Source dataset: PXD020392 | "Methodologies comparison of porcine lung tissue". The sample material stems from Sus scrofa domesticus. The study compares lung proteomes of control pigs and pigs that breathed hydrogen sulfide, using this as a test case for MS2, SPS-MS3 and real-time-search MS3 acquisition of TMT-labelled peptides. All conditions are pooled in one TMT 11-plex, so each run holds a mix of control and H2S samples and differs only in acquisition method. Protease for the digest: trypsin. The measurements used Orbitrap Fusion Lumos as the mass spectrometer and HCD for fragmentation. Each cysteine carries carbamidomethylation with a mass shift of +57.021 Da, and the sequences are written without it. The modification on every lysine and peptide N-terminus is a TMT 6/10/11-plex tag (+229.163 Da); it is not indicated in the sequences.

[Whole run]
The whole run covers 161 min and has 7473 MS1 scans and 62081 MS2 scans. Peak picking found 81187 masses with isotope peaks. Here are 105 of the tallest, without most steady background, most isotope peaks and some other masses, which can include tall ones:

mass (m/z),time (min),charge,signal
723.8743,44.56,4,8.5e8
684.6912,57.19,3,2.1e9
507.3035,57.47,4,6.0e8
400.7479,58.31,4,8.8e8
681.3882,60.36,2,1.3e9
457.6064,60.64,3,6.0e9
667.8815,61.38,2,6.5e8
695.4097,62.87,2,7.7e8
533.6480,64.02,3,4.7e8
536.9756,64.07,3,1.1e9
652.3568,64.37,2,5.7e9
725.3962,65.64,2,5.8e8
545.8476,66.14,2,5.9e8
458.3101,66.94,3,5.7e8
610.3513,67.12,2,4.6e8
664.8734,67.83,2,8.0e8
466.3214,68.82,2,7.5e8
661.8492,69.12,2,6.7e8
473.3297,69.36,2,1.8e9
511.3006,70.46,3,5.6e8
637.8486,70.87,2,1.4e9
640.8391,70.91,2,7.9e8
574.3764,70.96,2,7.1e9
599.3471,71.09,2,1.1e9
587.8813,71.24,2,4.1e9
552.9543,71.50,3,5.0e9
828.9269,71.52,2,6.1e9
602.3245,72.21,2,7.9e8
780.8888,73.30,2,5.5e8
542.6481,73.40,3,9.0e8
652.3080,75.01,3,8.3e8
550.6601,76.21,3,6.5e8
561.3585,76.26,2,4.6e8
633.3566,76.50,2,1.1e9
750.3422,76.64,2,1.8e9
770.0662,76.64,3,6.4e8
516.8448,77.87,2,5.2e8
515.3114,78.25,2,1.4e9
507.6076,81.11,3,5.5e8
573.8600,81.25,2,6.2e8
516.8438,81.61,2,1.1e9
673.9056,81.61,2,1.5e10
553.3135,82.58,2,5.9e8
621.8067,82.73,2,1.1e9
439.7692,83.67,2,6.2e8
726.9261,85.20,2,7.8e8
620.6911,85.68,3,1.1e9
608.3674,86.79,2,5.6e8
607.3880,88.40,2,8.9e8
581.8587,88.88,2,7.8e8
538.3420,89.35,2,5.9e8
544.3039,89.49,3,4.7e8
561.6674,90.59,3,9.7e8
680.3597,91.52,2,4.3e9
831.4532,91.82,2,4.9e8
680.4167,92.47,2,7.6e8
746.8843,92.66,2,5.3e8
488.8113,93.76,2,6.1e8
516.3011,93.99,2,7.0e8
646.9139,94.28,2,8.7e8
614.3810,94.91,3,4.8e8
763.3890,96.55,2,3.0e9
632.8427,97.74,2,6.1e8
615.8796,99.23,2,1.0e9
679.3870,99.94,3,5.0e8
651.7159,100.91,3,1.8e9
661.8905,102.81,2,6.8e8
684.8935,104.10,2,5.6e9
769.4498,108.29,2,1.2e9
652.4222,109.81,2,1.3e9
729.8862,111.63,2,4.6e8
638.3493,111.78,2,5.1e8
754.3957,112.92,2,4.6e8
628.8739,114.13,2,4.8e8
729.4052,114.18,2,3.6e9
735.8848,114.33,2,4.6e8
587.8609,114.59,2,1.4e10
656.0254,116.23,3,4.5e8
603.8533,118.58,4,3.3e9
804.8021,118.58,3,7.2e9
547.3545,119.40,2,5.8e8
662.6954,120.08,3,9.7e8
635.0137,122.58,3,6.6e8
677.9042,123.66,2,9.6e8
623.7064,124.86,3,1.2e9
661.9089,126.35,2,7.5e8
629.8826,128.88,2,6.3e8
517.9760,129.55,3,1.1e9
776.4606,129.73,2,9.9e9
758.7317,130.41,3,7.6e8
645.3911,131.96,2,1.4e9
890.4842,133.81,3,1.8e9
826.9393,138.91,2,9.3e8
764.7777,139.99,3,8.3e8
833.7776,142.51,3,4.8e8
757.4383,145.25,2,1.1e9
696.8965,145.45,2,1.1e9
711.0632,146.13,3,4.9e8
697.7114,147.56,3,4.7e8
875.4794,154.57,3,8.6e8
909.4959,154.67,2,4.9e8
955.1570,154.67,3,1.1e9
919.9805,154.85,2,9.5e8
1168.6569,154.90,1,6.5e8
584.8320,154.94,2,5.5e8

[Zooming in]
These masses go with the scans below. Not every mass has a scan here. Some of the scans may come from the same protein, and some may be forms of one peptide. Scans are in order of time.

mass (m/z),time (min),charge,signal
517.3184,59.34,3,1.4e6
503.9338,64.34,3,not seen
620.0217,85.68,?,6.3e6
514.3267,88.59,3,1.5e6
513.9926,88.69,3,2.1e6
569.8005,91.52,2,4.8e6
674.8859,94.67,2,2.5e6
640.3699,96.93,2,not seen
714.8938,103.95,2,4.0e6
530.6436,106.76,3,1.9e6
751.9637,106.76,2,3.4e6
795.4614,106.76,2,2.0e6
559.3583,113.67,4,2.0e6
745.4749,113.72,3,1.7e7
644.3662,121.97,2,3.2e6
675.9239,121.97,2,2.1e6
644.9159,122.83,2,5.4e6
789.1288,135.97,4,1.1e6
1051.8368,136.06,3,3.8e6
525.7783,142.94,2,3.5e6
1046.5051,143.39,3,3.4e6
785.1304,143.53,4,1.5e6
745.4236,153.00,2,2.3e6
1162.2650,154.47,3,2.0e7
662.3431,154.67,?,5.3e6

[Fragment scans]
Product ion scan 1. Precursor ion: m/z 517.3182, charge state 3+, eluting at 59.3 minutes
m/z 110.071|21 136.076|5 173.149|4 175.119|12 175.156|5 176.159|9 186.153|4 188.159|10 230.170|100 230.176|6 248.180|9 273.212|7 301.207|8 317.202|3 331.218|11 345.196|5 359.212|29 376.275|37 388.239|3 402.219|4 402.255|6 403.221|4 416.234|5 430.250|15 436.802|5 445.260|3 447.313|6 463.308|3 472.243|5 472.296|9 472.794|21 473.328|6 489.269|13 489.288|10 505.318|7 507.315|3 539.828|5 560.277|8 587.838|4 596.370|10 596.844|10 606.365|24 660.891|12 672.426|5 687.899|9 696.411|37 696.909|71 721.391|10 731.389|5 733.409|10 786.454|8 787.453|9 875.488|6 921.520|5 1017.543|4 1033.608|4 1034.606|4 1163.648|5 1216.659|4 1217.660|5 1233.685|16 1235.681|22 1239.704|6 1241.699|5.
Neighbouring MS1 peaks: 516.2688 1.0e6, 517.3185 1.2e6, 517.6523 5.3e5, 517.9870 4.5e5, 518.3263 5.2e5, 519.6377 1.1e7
Leading candidate: EIKDTEK (confidence 0.99)
Peak identities: cleaved tag = 230.170 | a1 = 331.218 | b1 = 359.212 | y1 = 376.275 | b2 = 472.296 | b4(2+) = 472.794 | y2 = 505.318 | y5(2+) = 539.828 | b6(2+) = 587.838 | y6(2+) = 596.370 | y3 = 606.365 | y4 = 721.391

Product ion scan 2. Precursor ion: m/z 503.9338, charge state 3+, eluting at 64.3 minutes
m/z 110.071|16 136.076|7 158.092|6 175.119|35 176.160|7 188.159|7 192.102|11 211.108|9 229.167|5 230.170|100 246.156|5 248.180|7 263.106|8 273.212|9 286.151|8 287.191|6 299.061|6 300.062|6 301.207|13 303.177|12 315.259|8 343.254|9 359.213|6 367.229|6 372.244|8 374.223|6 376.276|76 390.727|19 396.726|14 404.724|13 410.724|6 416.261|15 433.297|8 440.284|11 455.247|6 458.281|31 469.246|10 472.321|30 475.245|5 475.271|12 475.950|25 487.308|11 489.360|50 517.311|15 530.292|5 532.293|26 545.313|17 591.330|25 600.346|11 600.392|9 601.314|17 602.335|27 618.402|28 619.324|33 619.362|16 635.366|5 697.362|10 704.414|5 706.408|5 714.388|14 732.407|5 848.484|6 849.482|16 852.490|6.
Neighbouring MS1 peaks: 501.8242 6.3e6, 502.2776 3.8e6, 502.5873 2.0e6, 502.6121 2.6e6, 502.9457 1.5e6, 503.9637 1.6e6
Leading candidate: GSTGSLNM(ox)TLQR (confidence 0.99)
Peak identities: y1-NH3 = 158.092 | y1 = 175.119 | cleaved tag = 230.170 | y2-NH3 = 286.151 | b1 = 287.191 | y2 = 303.177 | b2 = 374.223 | y3 = 416.261 | b3 = 475.271 | y4 = 517.311 | b4 = 532.293 | a5 = 591.330 | y5-CH4SO = 600.346 | b5-H2O = 601.314 | b5 = 619.324 | a6 = 704.414 | y6-CH4SO = 714.388 | b6 = 732.407

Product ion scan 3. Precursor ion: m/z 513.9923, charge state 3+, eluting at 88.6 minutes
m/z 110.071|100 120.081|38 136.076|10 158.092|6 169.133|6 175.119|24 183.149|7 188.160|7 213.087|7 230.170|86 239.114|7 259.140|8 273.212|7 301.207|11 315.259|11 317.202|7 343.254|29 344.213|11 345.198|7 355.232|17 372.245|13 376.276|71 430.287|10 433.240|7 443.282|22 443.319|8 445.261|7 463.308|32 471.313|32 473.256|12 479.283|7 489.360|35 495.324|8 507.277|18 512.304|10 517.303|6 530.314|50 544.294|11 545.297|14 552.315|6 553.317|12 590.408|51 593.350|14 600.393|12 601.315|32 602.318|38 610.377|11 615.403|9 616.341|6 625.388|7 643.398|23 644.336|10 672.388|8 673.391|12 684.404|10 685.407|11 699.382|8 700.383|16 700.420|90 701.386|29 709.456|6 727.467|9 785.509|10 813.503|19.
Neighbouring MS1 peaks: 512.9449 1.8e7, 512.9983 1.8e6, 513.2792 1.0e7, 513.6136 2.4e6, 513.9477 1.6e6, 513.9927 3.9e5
Leading candidate: AAASLGIHTIK (confidence 0.99)
Peak identities: Imm-H = 110.071 | cleaved tag = 230.170 | int. HT = 239.114 | a1 = 273.212 | b1 = 301.207 | y4-H2O(2+) = 355.232 | b2 = 372.245 | y1 = 376.276 | b3 = 443.282 | y2 = 489.360 | b4-H2O = 512.304 | b9-H2O(2+) = 517.303 | b4 = 530.314 | y3 = 590.408 | a5 = 615.403 | b5-H2O = 625.388 | b5 = 643.398 | b6 = 700.420 | y4-H2O = 709.456 | y4 = 727.467 | a7 = 785.509 | b7 = 813.503
Probable co-eluting peptide: DGAAGVHFIYTR (3+), giving y1 = 175.119 | b3 = 473.256 | b4 = 544.294 | y4 = 552.315 | b5 = 601.315 | y5 = 699.382 | b6 = 700.383

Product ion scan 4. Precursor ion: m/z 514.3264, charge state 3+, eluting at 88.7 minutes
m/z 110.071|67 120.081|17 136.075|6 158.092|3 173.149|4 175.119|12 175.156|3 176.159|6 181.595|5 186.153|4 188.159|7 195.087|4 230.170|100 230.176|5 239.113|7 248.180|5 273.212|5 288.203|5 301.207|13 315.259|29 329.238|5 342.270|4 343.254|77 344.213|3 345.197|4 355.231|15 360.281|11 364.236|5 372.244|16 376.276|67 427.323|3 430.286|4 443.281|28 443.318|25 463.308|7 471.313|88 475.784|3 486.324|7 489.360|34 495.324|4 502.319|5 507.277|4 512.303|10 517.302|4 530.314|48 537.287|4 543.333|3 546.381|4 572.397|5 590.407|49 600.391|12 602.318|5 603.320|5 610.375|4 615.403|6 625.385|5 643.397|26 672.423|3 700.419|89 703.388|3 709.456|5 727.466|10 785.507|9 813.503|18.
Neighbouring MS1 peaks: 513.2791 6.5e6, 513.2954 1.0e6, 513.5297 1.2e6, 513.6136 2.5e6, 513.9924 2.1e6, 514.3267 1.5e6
Leading candidate: AAASLGIHTIK at M+1 (confidence 0.99)
Peak identities: Imm-H = 110.071 | cleaved tag = 230.170 | int. HT = 239.113 | a1 = 273.212 | b1 = 301.207 | y4-H2O(2+) = 355.231 | y4(2+) = 364.236 | b2 = 372.244 | y1 = 376.276 | b3 = 443.281 | b8(2+) = 475.784 | y2 = 489.360 | a4 = 502.319 | b4-H2O = 512.303 | b9-H2O(2+) = 517.302 | b4 = 530.314 | y3-H2O = 572.397 | y3 = 590.407 | a5 = 615.403 | b5-H2O = 625.385 | b5 = 643.397 | a6 = 672.423 | b6 = 700.419 | y4-H2O = 709.456 | y4 = 727.466 | a7 = 785.507 | b7 = 813.503

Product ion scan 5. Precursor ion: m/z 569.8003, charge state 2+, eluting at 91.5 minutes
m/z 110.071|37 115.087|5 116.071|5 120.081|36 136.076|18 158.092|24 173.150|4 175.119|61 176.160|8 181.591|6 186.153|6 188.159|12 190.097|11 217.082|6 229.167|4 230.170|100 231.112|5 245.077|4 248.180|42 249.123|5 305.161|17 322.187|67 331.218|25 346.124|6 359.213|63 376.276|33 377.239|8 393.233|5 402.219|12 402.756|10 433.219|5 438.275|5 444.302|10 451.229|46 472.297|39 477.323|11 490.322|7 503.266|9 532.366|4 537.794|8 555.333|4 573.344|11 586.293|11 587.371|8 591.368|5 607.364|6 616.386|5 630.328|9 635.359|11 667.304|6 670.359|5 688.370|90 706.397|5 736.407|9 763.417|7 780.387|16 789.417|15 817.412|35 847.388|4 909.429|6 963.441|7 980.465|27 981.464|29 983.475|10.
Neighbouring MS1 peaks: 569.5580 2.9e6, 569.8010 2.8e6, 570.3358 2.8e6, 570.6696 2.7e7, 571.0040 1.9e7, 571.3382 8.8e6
Leading candidate: ELTDEFR (confidence 0.99)
Peak identities: Imm-F = 120.081 | y1-NH3 = 158.092 | y1 = 175.119 | int. TD = 217.082 | cleaved tag = 230.170 | int. DE = 245.077 | y2-NH3 = 305.161 | y2 = 322.187 | a1 = 331.218 | int. TDE = 346.124 | b1 = 359.213 | y3-H2O = 433.219 | a2 = 444.302 | y3 = 451.229 | b2 = 472.297 | b3-H2O = 555.333 | b3 = 573.344 | y5 = 667.304 | b4-H2O = 670.359 | b4 = 688.370 | y6 = 780.387 | a5 = 789.417 | b5 = 817.412

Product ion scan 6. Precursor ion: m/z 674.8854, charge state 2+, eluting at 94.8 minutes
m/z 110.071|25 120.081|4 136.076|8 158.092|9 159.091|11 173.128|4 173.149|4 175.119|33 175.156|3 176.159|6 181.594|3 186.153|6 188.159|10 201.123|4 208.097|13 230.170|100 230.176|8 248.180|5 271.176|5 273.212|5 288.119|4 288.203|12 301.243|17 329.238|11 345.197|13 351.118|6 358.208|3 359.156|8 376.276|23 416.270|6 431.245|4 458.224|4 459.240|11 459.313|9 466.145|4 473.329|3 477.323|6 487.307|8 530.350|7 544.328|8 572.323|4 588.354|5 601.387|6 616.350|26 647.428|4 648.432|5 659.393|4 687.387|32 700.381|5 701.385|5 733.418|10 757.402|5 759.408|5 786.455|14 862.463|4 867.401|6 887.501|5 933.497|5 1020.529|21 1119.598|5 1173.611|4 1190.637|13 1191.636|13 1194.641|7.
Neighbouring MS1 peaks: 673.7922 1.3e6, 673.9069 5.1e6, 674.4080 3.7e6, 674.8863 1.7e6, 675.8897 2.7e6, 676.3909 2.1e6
Leading candidate: VSAEAVTSSLR (confidence 0.99)
Peak identities: y1-NH3 = 158.092 | y1 = 175.119 | cleaved tag = 230.170 | y2-NH3 = 271.176 | int. SAE = 288.119 | y2 = 288.203 | a1 = 301.243 | b1 = 329.238 | y3-NH3 = 358.208 | int. SAEA = 359.156 | b2 = 416.270 | a3 = 459.313 | b3 = 487.307 | a4 = 588.354 | b4 = 616.350 | a5 = 659.393 | b5 = 687.387 | y7 = 733.418 | b6 = 786.455 | y8 = 862.463 | b7 = 887.501 | y9 = 933.497 | y10 = 1020.529

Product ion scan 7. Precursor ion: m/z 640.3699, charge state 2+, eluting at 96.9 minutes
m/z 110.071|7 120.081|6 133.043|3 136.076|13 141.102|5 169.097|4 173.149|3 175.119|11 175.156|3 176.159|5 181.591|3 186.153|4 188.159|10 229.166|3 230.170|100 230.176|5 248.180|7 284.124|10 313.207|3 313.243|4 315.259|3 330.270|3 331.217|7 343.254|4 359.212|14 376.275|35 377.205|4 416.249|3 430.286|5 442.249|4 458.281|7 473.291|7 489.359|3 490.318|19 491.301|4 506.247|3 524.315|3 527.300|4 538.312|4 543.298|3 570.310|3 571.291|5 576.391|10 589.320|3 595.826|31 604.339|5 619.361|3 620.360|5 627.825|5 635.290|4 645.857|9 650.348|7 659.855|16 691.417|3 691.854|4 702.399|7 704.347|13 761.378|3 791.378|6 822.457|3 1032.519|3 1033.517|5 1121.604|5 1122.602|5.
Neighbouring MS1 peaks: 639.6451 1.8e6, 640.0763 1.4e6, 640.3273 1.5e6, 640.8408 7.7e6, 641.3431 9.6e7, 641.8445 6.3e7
Leading candidate: EVMDSLK (confidence 0.99)
Peak identities: cleaved tag = 230.170 | a1 = 331.217 | b1 = 359.212 | y1 = 376.275 | a2 = 430.286 | b2 = 458.281 | y2 = 489.359 | y3 = 576.391 | b3 = 589.320 | y4 = 691.417 | b4 = 704.347 | b5 = 791.378 | y5 = 822.457

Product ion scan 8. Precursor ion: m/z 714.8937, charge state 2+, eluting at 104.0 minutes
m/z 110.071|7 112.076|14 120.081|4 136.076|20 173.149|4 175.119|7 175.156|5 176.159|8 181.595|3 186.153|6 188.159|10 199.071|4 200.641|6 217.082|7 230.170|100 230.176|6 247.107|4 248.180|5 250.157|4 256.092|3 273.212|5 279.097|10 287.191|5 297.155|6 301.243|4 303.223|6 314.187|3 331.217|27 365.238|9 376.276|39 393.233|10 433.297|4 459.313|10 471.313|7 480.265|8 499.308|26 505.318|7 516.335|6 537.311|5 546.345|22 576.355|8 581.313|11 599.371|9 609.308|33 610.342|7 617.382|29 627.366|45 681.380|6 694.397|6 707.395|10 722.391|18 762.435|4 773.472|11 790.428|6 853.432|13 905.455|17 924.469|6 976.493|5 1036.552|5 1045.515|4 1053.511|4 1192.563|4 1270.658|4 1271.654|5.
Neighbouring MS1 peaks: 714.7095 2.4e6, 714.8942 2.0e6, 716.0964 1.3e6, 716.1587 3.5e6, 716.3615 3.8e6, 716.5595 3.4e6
Leading candidate: YSEIMAEK (confidence 0.99)
Peak identities: Imm-Y = 136.076 | cleaved tag = 230.170 | a1 = 365.238 | y1 = 376.276 | b1 = 393.233 | b2 = 480.265 | y2 = 505.318 | y3 = 576.355 | a3 = 581.313 | b3 = 609.308 | a4 = 694.397 | y4 = 707.395 | b4 = 722.391 | b5 = 853.432 | b6 = 924.469 | y7 = 1036.552 | b7 = 1053.511

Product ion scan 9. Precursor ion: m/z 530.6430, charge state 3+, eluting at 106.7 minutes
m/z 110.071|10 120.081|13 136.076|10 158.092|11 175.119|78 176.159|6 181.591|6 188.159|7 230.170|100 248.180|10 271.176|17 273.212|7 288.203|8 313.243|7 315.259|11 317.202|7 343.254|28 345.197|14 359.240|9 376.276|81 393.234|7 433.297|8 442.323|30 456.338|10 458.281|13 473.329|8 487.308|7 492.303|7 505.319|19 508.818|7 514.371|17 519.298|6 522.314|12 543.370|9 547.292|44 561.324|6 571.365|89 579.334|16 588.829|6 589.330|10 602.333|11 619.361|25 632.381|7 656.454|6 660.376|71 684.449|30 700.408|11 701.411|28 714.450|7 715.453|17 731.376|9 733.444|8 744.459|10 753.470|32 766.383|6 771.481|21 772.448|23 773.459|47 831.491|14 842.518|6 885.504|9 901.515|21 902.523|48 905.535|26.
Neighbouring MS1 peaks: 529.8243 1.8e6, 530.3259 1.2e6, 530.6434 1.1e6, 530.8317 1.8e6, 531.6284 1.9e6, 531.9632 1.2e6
Leading candidate: LVELSAENEK (confidence 0.99)
Peak identities: cleaved tag = 230.170 | a1 = 315.259 | b1 = 343.254 | y1 = 376.276 | b2 = 442.323 | y2-H2O = 487.308 | y2 = 505.319 | a3 = 543.370 | b3 = 571.365 | y3-NH3 = 602.333 | y3 = 619.361 | a4 = 656.454 | b4 = 684.449 | y4-NH3 = 731.376 | b5-H2O = 753.470 | b5 = 771.481 | b6 = 842.518

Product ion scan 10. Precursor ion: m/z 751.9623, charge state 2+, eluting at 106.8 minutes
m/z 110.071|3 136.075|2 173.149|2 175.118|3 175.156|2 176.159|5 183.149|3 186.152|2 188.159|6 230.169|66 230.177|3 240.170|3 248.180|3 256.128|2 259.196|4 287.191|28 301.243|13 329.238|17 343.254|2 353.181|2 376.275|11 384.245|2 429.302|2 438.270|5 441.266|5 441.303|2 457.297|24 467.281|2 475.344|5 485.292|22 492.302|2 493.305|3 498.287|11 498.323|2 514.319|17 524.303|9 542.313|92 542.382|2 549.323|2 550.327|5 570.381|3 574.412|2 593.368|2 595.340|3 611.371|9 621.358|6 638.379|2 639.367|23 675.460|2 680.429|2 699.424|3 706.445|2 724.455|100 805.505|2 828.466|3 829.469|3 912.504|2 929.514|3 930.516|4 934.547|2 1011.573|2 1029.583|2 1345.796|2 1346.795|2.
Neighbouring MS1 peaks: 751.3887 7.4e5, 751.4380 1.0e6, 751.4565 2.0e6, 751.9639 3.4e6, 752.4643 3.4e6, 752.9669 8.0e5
Leading candidate: VQLEETVVK (confidence 0.99)
Peak identities: cleaved tag = 230.169 | a1 = 301.243 | b1 = 329.238 | y1 = 376.275 | a2 = 429.302 | b2 = 457.297 | y6(2+) = 467.281 | y2 = 475.344 | a3 = 542.382 | b3 = 570.381 | y3 = 574.412 | y4 = 675.460 | b4 = 699.424 | b5 = 828.466 | b5+i = 829.469 | b6 = 929.514

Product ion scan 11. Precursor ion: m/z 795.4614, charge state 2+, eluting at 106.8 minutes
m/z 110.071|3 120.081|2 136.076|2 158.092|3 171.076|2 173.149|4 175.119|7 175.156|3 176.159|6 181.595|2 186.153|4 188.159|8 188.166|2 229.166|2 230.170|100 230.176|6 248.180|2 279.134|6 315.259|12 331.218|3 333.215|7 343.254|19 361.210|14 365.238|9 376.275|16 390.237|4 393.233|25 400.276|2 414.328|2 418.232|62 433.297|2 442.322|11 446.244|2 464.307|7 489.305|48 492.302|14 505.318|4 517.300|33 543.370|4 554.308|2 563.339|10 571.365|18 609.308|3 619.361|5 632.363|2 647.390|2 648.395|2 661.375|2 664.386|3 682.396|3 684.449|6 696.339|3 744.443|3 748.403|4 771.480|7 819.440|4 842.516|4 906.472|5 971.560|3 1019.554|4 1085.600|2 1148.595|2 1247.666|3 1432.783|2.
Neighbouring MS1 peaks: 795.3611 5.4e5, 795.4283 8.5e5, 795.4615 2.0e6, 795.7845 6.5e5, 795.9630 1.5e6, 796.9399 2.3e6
The same neutral mass as scan 9, at another charge and at about the same time. Shared peaks include scan 9's b2, b3, b4, b5, b6, y1, y2 and y3.
Leading candidate: LVELSAENEK (confidence 0.99)
Peak identities: cleaved tag = 230.170 | a1 = 315.259 | b1 = 343.254 | y1 = 376.275 | a2 = 414.328 | b2 = 442.322 | y2 = 505.318 | a3 = 543.370 | b3 = 571.365 | y3 = 619.361 | b4 = 684.449 | y4 = 748.403 | b5 = 771.480 | y5 = 819.440 | b6 = 842.516 | y6 = 906.472 | b7 = 971.560 | y7 = 1019.554 | b8 = 1085.600 | y8 = 1148.595 | y9 = 1247.666

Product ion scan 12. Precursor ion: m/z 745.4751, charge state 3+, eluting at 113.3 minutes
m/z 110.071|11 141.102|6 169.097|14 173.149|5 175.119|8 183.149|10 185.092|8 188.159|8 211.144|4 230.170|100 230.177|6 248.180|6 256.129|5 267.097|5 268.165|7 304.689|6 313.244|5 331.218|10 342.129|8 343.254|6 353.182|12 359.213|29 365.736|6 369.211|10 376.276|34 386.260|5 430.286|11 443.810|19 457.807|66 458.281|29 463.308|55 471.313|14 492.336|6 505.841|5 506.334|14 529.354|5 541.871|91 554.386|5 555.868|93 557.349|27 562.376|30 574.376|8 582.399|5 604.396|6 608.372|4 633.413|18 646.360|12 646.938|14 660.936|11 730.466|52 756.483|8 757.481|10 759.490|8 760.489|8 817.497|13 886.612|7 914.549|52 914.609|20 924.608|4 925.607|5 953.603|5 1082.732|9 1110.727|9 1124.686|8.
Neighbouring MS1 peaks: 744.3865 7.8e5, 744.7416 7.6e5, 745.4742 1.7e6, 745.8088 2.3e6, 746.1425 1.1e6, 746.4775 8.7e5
Leading candidate: EVVKPVPIPSPAVSK (confidence 0.99)
Peak identities: int. PA-CO = 141.102 | int. PA = 169.097 | int. PI-CO = 183.149 | int. PS = 185.092 | int. PI = 211.144 | cleaved tag = 230.170 | int. SPA = 256.129 | int. PAV = 268.165 | a1 = 331.218 | int. PSPA = 353.182 | b1 = 359.213 | y5(2+) = 365.736 | y1 = 376.276 | a2 = 430.286 | b4(2+) = 457.807 | b2 = 458.281 | y2 = 463.308 | b5(2+) = 506.334 | a3 = 529.354 | int. VKP = 554.386 | b6(2+) = 555.868 | b3 = 557.349 | y3 = 562.376 | b7(2+) = 604.396 | y4 = 633.413 | b8(2+) = 660.936 | y5 = 730.466 | y6 = 817.497 | a4 = 886.612 | y7 = 914.549 | b4 = 914.609 | a6 = 1082.732 | b6 = 1110.727 | y9 = 1124.686

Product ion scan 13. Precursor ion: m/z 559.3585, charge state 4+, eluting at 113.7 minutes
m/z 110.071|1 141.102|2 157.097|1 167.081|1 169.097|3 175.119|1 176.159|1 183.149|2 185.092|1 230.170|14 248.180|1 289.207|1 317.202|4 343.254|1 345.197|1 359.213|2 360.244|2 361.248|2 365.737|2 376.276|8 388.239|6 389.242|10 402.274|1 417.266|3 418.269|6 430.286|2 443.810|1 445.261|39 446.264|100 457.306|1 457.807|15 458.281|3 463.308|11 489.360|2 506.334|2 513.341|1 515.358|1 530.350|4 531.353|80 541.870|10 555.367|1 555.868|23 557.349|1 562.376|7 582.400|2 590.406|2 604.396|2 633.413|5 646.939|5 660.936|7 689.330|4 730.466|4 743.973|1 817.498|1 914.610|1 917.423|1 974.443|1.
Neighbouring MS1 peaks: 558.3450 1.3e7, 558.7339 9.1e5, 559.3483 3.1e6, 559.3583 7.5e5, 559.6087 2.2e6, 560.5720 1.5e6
Same neutral mass as scan 12, in a different charge state and at about the same time. The peaks in common include scan 12's b8(2+), y1, y2, y3, y4, y5, y5(2+) and y6.
Leading candidate: EVVKPVPIPSPAVSK (confidence 0.99)
Peak identities: cleaved tag = 230.170 | b1 = 359.213 | y5(2+) = 365.737 | y1 = 376.276 | a2 = 430.286 | b4(2+) = 457.807 | b2 = 458.281 | y2 = 463.308 | b5(2+) = 506.334 | b6(2+) = 555.868 | b3 = 557.349 | y3 = 562.376 | b7(2+) = 604.396 | y4 = 633.413 | b8(2+) = 660.936 | y5 = 730.466 | b10-H2O(2+) = 743.973 | y6 = 817.498 | b4 = 914.610

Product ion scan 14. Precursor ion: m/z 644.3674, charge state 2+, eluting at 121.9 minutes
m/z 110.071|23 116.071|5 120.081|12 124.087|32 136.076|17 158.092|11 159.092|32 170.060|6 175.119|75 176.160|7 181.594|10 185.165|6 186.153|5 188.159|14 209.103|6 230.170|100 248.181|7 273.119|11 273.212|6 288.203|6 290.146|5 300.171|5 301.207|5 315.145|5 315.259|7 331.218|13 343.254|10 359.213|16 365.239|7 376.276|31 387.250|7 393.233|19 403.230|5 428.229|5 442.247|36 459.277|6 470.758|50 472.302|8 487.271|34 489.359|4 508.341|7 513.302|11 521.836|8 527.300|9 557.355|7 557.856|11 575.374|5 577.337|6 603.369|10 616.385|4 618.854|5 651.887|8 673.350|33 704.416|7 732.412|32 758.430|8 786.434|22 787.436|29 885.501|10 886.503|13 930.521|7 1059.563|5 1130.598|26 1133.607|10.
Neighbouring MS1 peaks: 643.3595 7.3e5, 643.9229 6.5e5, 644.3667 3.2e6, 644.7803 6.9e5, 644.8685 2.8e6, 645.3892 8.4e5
Leading candidate: EQWLVIDR (confidence 0.99)
Peak identities: y1-NH3 = 158.092 | Imm-W = 159.092 | y1 = 175.119 | cleaved tag = 230.170 | y2-NH3 = 273.119 | y2 = 290.146 | a1 = 331.218 | b1 = 359.213 | y3 = 403.230 | int. QWL = 428.229 | a2 = 459.277 | b2 = 487.271 | int. QWLV = 527.300 | b3 = 673.350 | b4 = 786.434 | b5 = 885.501

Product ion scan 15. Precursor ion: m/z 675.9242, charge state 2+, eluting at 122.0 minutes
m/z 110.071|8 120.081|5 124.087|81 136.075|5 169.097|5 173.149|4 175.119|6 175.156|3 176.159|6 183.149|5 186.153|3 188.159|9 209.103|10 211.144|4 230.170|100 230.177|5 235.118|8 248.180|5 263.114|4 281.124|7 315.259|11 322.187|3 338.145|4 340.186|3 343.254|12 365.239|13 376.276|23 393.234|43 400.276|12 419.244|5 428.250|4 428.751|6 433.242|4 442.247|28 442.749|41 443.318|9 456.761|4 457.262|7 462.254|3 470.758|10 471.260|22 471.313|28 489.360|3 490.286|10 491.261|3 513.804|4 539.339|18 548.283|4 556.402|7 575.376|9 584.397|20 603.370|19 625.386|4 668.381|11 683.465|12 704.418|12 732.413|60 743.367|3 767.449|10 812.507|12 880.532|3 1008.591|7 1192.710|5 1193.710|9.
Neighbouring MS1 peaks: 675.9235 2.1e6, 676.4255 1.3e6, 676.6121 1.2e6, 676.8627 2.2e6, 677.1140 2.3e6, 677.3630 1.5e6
Leading candidate: LGAIVEYK (confidence 0.99)
Peak identities: Imm-Y = 136.075 | cleaved tag = 230.170 | a1 = 315.259 | b1 = 343.254 | y1 = 376.276 | b2 = 400.276 | a3 = 443.318 | b3 = 471.313 | y2 = 539.339 | a4 = 556.402 | b4 = 584.397 | y3 = 668.381 | b5 = 683.465 | y4 = 767.449 | b6 = 812.507 | y5 = 880.532 | y7 = 1008.591

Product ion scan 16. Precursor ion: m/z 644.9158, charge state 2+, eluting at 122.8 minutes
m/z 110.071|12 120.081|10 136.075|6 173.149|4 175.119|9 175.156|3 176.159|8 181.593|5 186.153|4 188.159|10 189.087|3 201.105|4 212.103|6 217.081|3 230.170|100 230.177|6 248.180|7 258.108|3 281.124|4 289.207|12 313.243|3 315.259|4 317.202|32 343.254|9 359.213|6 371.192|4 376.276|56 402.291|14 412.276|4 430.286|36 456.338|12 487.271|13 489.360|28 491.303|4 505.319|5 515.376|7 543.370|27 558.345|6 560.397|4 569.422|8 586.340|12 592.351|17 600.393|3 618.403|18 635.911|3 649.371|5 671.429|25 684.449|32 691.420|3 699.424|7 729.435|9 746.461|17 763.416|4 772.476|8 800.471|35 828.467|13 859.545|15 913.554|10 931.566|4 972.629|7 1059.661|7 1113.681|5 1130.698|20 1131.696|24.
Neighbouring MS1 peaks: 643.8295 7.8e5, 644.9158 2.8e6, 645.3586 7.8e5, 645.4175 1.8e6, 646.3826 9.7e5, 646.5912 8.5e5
Leading candidate: SLLQELK (confidence 0.50) or SILQELK (confidence 0.40)
I/L variants: identical fragment masses.
Peak identities for the first candidate: cleaved tag = 230.170 | int. QE = 258.108 | a1 = 289.207 | b1 = 317.202 | int. LQE = 371.192 | y1 = 376.276 | a2 = 402.291 | b2-H2O = 412.276 | b2 = 430.286 | y2 = 489.360 | a3 = 515.376 | b3 = 543.370 | y3-H2O = 600.393 | y3 = 618.403 | parent-H2O(2+) = 635.911 | b4 = 671.429 | y4-NH3 = 729.435 | y4 = 746.461 | a5 = 772.476 | b5 = 800.471 | y5 = 859.545 | b6 = 913.554 | y6 = 972.629
Probable co-eluting peptide: ILLDPNSEEVSEK (3+), giving b2 = 456.338 | y2 = 505.319 | b3 = 569.422 | y3 = 592.351 | b4 = 684.449 | y4 = 691.420

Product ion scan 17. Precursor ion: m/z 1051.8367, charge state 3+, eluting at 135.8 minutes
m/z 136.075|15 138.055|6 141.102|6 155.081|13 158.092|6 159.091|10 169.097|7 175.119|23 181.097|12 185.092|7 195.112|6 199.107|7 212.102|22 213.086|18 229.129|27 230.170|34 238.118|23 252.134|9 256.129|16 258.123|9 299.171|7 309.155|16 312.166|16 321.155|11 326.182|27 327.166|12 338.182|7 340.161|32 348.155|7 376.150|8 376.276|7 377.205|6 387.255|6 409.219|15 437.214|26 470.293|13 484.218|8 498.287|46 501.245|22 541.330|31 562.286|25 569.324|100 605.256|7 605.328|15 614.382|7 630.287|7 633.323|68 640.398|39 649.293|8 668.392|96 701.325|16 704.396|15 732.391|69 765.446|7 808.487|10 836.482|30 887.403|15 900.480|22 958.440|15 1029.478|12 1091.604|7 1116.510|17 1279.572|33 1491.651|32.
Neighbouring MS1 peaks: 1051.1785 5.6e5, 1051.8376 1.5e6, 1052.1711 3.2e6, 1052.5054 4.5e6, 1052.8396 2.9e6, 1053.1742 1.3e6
Leading candidate: M(ox)GQAVPAPTGAPPGGQPDYSAAWAEYYR (confidence 0.99)
Peak identities: Imm-Y = 136.075 | y1-NH3 = 158.092 | Imm-W = 159.091 | y1 = 175.119 | int. PGG = 212.102 | cleaved tag = 230.170 | int. PTG-H2O = 238.118 | int. PPG = 252.134 | int. PTG = 256.129 | int. QAV = 299.171 | int. PPGG = 309.155 | y2-NH3 = 321.155 | int. APTG = 327.166 | y2 = 338.182 | int. PGGQ = 340.161 | int. PDY = 376.150 | b1 = 377.205 | int. PPGGQ = 437.214 | y3-NH3 = 484.218 | b3-CH4SO = 498.287 | y3 = 501.245 | b3 = 562.286 | b4-CH4SO = 569.324 | int. PDYSAA = 605.256 | a4 = 605.328 | y4 = 630.287 | b4 = 633.323 | b5-CH4SO = 668.392 | y5 = 701.325 | a5 = 704.396 | b5 = 732.391 | b6-CH4SO = 765.446 | b7-CH4SO = 836.482 | y6 = 887.403 | b7 = 900.480 | y7 = 958.440 | y8 = 1029.478 | b10-CH4SO = 1091.604 | y9 = 1116.510 | y10 = 1279.572 | y12 = 1491.651

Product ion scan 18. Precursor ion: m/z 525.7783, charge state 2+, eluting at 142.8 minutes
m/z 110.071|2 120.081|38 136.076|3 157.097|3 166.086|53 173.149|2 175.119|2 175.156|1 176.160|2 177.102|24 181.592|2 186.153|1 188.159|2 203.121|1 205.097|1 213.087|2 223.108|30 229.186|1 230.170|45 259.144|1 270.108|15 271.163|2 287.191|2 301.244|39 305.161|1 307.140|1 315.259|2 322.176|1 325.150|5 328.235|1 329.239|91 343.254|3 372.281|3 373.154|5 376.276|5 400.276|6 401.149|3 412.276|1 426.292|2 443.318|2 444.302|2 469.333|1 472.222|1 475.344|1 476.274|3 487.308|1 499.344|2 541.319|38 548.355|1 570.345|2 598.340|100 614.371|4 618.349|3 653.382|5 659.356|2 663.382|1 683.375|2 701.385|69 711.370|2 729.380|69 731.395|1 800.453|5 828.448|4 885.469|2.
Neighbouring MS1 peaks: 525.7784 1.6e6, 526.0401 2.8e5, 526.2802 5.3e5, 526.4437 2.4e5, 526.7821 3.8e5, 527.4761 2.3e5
Leading candidate: VPDGMVGF (confidence 0.99)
Peak identities: Imm-F = 120.081 | int. VG = 157.097 | y1 = 166.086 | y2-H2O = 205.097 | int. PD = 213.087 | y2 = 223.108 | cleaved tag = 230.170 | int. PDG = 270.108 | a1 = 301.244 | y3 = 322.176 | b1 = 329.239 | int. PDGM = 401.149 | b2 = 426.292 | b3 = 541.319 | a4 = 570.345 | b4 = 598.340 | a5 = 701.385 | b5-H2O = 711.370 | b5 = 729.380 | a6 = 800.453 | b6 = 828.448 | b7 = 885.469

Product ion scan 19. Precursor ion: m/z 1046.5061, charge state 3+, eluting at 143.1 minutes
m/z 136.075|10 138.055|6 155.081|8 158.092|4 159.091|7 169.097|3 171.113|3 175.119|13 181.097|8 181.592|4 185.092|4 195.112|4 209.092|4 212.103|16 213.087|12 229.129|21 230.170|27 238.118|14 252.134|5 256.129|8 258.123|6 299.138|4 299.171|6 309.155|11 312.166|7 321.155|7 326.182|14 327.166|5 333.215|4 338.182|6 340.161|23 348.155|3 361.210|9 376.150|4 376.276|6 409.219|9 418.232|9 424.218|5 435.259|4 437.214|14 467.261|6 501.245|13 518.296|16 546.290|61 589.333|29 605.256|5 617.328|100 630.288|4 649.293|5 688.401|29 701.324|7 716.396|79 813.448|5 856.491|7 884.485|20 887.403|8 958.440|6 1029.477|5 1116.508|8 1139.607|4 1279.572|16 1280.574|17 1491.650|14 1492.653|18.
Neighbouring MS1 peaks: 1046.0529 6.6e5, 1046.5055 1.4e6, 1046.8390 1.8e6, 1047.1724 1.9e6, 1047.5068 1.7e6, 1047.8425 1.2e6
Against scan 17, this peptide measures about 15.99 Da lighter. Recurring here: scan 17's y4, y5, y6, y7, y8, y9, y10 and y12. Moved by the same mass: that scan's b1 to 361.210, b3 to 546.290, b4 to 617.328, b5 to 716.396, b7 to 884.485.
Leading candidate: MGQAVPAPTGAPPGGQPDYSAAWAEYYR (confidence 0.99)
Peak identities: Imm-Y = 136.075 | int. PG = 155.081 | y1-NH3 = 158.092 | Imm-W = 159.091 | int. PA = 169.097 | int. AV = 171.113 | y1 = 175.119 | int. PD-CO = 185.092 | int. PP = 195.112 | int. PGG = 212.103 | int. PD = 213.087 | cleaved tag = 230.170 | int. PTG-H2O = 238.118 | int. PPG = 252.134 | int. PTG = 256.129 | int. AW = 258.123 | int. QAV = 299.171 | int. PPGG = 309.155 | y2-NH3 = 321.155 | int. APTG = 327.166 | a1 = 333.215 | y2 = 338.182 | int. PGGQ = 340.161 | b1 = 361.210 | int. PDY = 376.150 | b2 = 418.232 | int. PAPTG = 424.218 | int. PPGGQ = 437.214 | y3 = 501.245 | a3 = 518.296 | b3 = 546.290 | a4 = 589.333 | int. PDYSAA = 605.256 | b4 = 617.328 | y4 = 630.288 | a5 = 688.401 | y5 = 701.324 | b5 = 716.396 | b6 = 813.448 | a7 = 856.491 | b7 = 884.485 | y6 = 887.403 | y7 = 958.440 | y8 = 1029.477 | y9 = 1116.508 | b10 = 1139.607 | y10 = 1279.572 | y10+i = 1280.574 | y12 = 1491.650 | y12+i = 1492.653

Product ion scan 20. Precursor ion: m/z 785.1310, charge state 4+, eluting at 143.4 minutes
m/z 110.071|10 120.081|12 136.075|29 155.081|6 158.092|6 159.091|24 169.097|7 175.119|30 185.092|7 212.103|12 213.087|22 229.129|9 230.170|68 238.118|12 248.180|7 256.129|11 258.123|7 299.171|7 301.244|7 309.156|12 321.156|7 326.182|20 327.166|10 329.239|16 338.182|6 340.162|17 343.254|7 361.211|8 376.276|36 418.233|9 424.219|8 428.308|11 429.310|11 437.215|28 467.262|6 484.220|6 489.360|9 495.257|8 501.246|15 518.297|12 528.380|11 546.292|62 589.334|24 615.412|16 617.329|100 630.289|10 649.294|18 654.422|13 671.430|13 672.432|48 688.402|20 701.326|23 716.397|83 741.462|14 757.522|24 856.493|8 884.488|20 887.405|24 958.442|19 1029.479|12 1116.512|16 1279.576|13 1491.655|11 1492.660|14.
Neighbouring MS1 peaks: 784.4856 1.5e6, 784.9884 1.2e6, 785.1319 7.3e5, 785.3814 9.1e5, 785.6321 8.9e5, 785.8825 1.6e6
Same neutral mass as scan 19, in a different charge state and at about the same time. Shared peaks include scan 19's y4, y5, y6, y7, y8, y9, y10 and y12.
Leading candidate: MGQAVPAPTGAPPGGQPDYSAAWAEYYR (confidence 0.99)
Peak identities: Imm-Y = 136.075 | int. PG = 155.081 | y1-NH3 = 158.092 | Imm-W = 159.091 | int. PA = 169.097 | y1 = 175.119 | int. PD-CO = 185.092 | int. PGG = 212.103 | int. PD = 213.087 | cleaved tag = 230.170 | int. PTG-H2O = 238.118 | int. PTG = 256.129 | int. AW = 258.123 | int. QAV = 299.171 | int. PPGG = 309.156 | y2-NH3 = 321.156 | int. APTG = 327.166 | y2 = 338.182 | int. PGGQ = 340.162 | b1 = 361.211 | b2 = 418.233 | int. PAPTG = 424.219 | int. PPGGQ = 437.215 | y3-NH3 = 484.220 | int. PAPTGA = 495.257 | y3 = 501.246 | a3 = 518.297 | b3 = 546.292 | a4 = 589.334 | b4 = 617.329 | y4 = 630.289 | a5 = 688.402 | y5 = 701.326 | b5 = 716.397 | a7 = 856.493 | b7 = 884.488 | y6 = 887.405 | y7 = 958.442 | y8 = 1029.479 | y9 = 1116.512 | y10 = 1279.576 | y12 = 1491.655 | y12+i = 1492.660

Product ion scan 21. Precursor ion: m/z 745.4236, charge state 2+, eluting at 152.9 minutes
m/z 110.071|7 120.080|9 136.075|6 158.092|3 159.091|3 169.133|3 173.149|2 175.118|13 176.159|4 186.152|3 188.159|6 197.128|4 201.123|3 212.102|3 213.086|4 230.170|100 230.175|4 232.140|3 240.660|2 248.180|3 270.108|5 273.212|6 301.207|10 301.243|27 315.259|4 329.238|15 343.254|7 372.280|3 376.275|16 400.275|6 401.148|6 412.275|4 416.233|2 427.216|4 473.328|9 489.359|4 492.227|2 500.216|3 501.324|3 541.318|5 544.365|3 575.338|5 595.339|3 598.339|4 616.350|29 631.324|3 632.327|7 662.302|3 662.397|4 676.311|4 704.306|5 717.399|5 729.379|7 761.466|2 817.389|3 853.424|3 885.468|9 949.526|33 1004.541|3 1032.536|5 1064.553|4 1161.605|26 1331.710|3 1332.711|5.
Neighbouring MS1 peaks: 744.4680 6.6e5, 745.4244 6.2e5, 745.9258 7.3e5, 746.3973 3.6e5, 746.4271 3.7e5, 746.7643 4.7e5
Against scan 18, this peptide measures about 439.29 Da heavier. The peaks in common include that scan's b1, b3, b4, b5 and b7. Moved by the same mass: scan 18's y2 to 662.397 (y6 here), y3 to 761.466 (y7 here).
Leading candidate: VPDGMVGFIIGR (confidence 0.99)
Peak identities: Imm-F = 120.080 | y1-NH3 = 158.092 | y1 = 175.118 | cleaved tag = 230.170 | y2 = 232.140 | int. PDG = 270.108 | a1 = 301.243 | b1 = 329.238 | int. PDGM = 401.148 | int. PDGMV = 500.216 | b3 = 541.318 | b4 = 598.339 | y6 = 662.397 | b5 = 729.379 | y7 = 761.466 | b7 = 885.468 | y9 = 949.526 | a8 = 1004.541 | b8 = 1032.536 | y10 = 1064.553 | y11 = 1161.605

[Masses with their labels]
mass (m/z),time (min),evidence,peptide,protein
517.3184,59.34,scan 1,EIKDTEK,SMC4
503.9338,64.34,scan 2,GSTGSLNM(ox)TLQR,PDLIM5
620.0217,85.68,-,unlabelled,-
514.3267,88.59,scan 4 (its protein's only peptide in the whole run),AAASLGIHTIK at M+1,Acyl-CoA dehydrogenase family member 10 isoform b (A0A480LLN3) (rests on one peptide)
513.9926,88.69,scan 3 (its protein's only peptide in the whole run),AAASLGIHTIK,Acyl-CoA dehydrogenase family member 10 isoform b (A0A480LLN3) (rests on one peptide)
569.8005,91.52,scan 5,ELTDEFR,Acyl-CoA (8-3)-desaturase (A0A8D1TZ83)
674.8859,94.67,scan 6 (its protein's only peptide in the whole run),VSAEAVTSSLR,ANAPC2 (rests on one peptide)
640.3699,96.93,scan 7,EVMDSLK,SMC4
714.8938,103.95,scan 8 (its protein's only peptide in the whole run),YSEIMAEK,Fcf2 pre-rRNA processing C-terminal domain-containing protein (A0A8D0I2K4) (rests on one peptide)
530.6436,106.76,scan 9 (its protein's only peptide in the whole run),LVELSAENEK,BZIP domain-containing protein (A0A4X1UL76) (rests on one peptide)
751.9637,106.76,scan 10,VQLEETVVK,SMC4
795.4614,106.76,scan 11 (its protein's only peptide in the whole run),LVELSAENEK,BZIP domain-containing protein (A0A4X1UL76) (rests on one peptide)
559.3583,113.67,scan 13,EVVKPVPIPSPAVSK,PDLIM5
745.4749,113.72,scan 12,EVVKPVPIPSPAVSK,PDLIM5
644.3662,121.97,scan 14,EQWLVIDR,Acyl-CoA (8-3)-desaturase (A0A8D1TZ83)
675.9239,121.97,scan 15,LGAIVEYK,SMC4
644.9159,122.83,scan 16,SLLQELK (I or L uncertain),SMC4
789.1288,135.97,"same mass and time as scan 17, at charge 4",M(ox)GQAVPAPTGAPPGGQPDYSAAWAEYYR,Far upstream element-binding protein 1 (A0A480ZET5)
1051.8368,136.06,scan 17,M(ox)GQAVPAPTGAPPGGQPDYSAAWAEYYR,Far upstream element-binding protein 1 (A0A480ZET5)
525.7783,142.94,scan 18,VPDGMVGF,Far upstream element-binding protein 1 (A0A480ZET5)
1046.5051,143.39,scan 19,MGQAVPAPTGAPPGGQPDYSAAWAEYYR,Far upstream element-binding protein 1 (A0A480ZET5)
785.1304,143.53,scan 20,MGQAVPAPTGAPPGGQPDYSAAWAEYYR,Far upstream element-binding protein 1 (A0A480ZET5)
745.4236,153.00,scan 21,VPDGMVGFIIGR,Far upstream element-binding protein 1 (A0A480ZET5)
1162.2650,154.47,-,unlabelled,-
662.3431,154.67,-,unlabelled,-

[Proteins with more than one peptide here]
- Scans 1, 7, 10, 15 and 16: 5 peptides of Structural maintenance of chromosomes protein (SMC4, A0A4X1VG91). These scans cover residues 462-468, 798-806, 947-953, 992-998 and 1090-1097 of its 1288 residues.
- Scans 2, 12 and 13: 2 peptides of PDZ and LIM domain 5 (PDLIM5, A0A8D0S141). These scans cover residues 72-83 and 102-116 of its 601 residues.
- Scans 5 and 14: 2 peptides of Acyl-CoA (8-3)-desaturase (A0A8D1TZ83). These scans cover residues 29-36 and 103-109 of its 514 residues.
- Scans 17, 18, 19, 20 and 21: 3 peptides of Far upstream element-binding protein 1 (A0A480ZET5). These scans cover residues 128-139 and 614-641 of its 664 residues.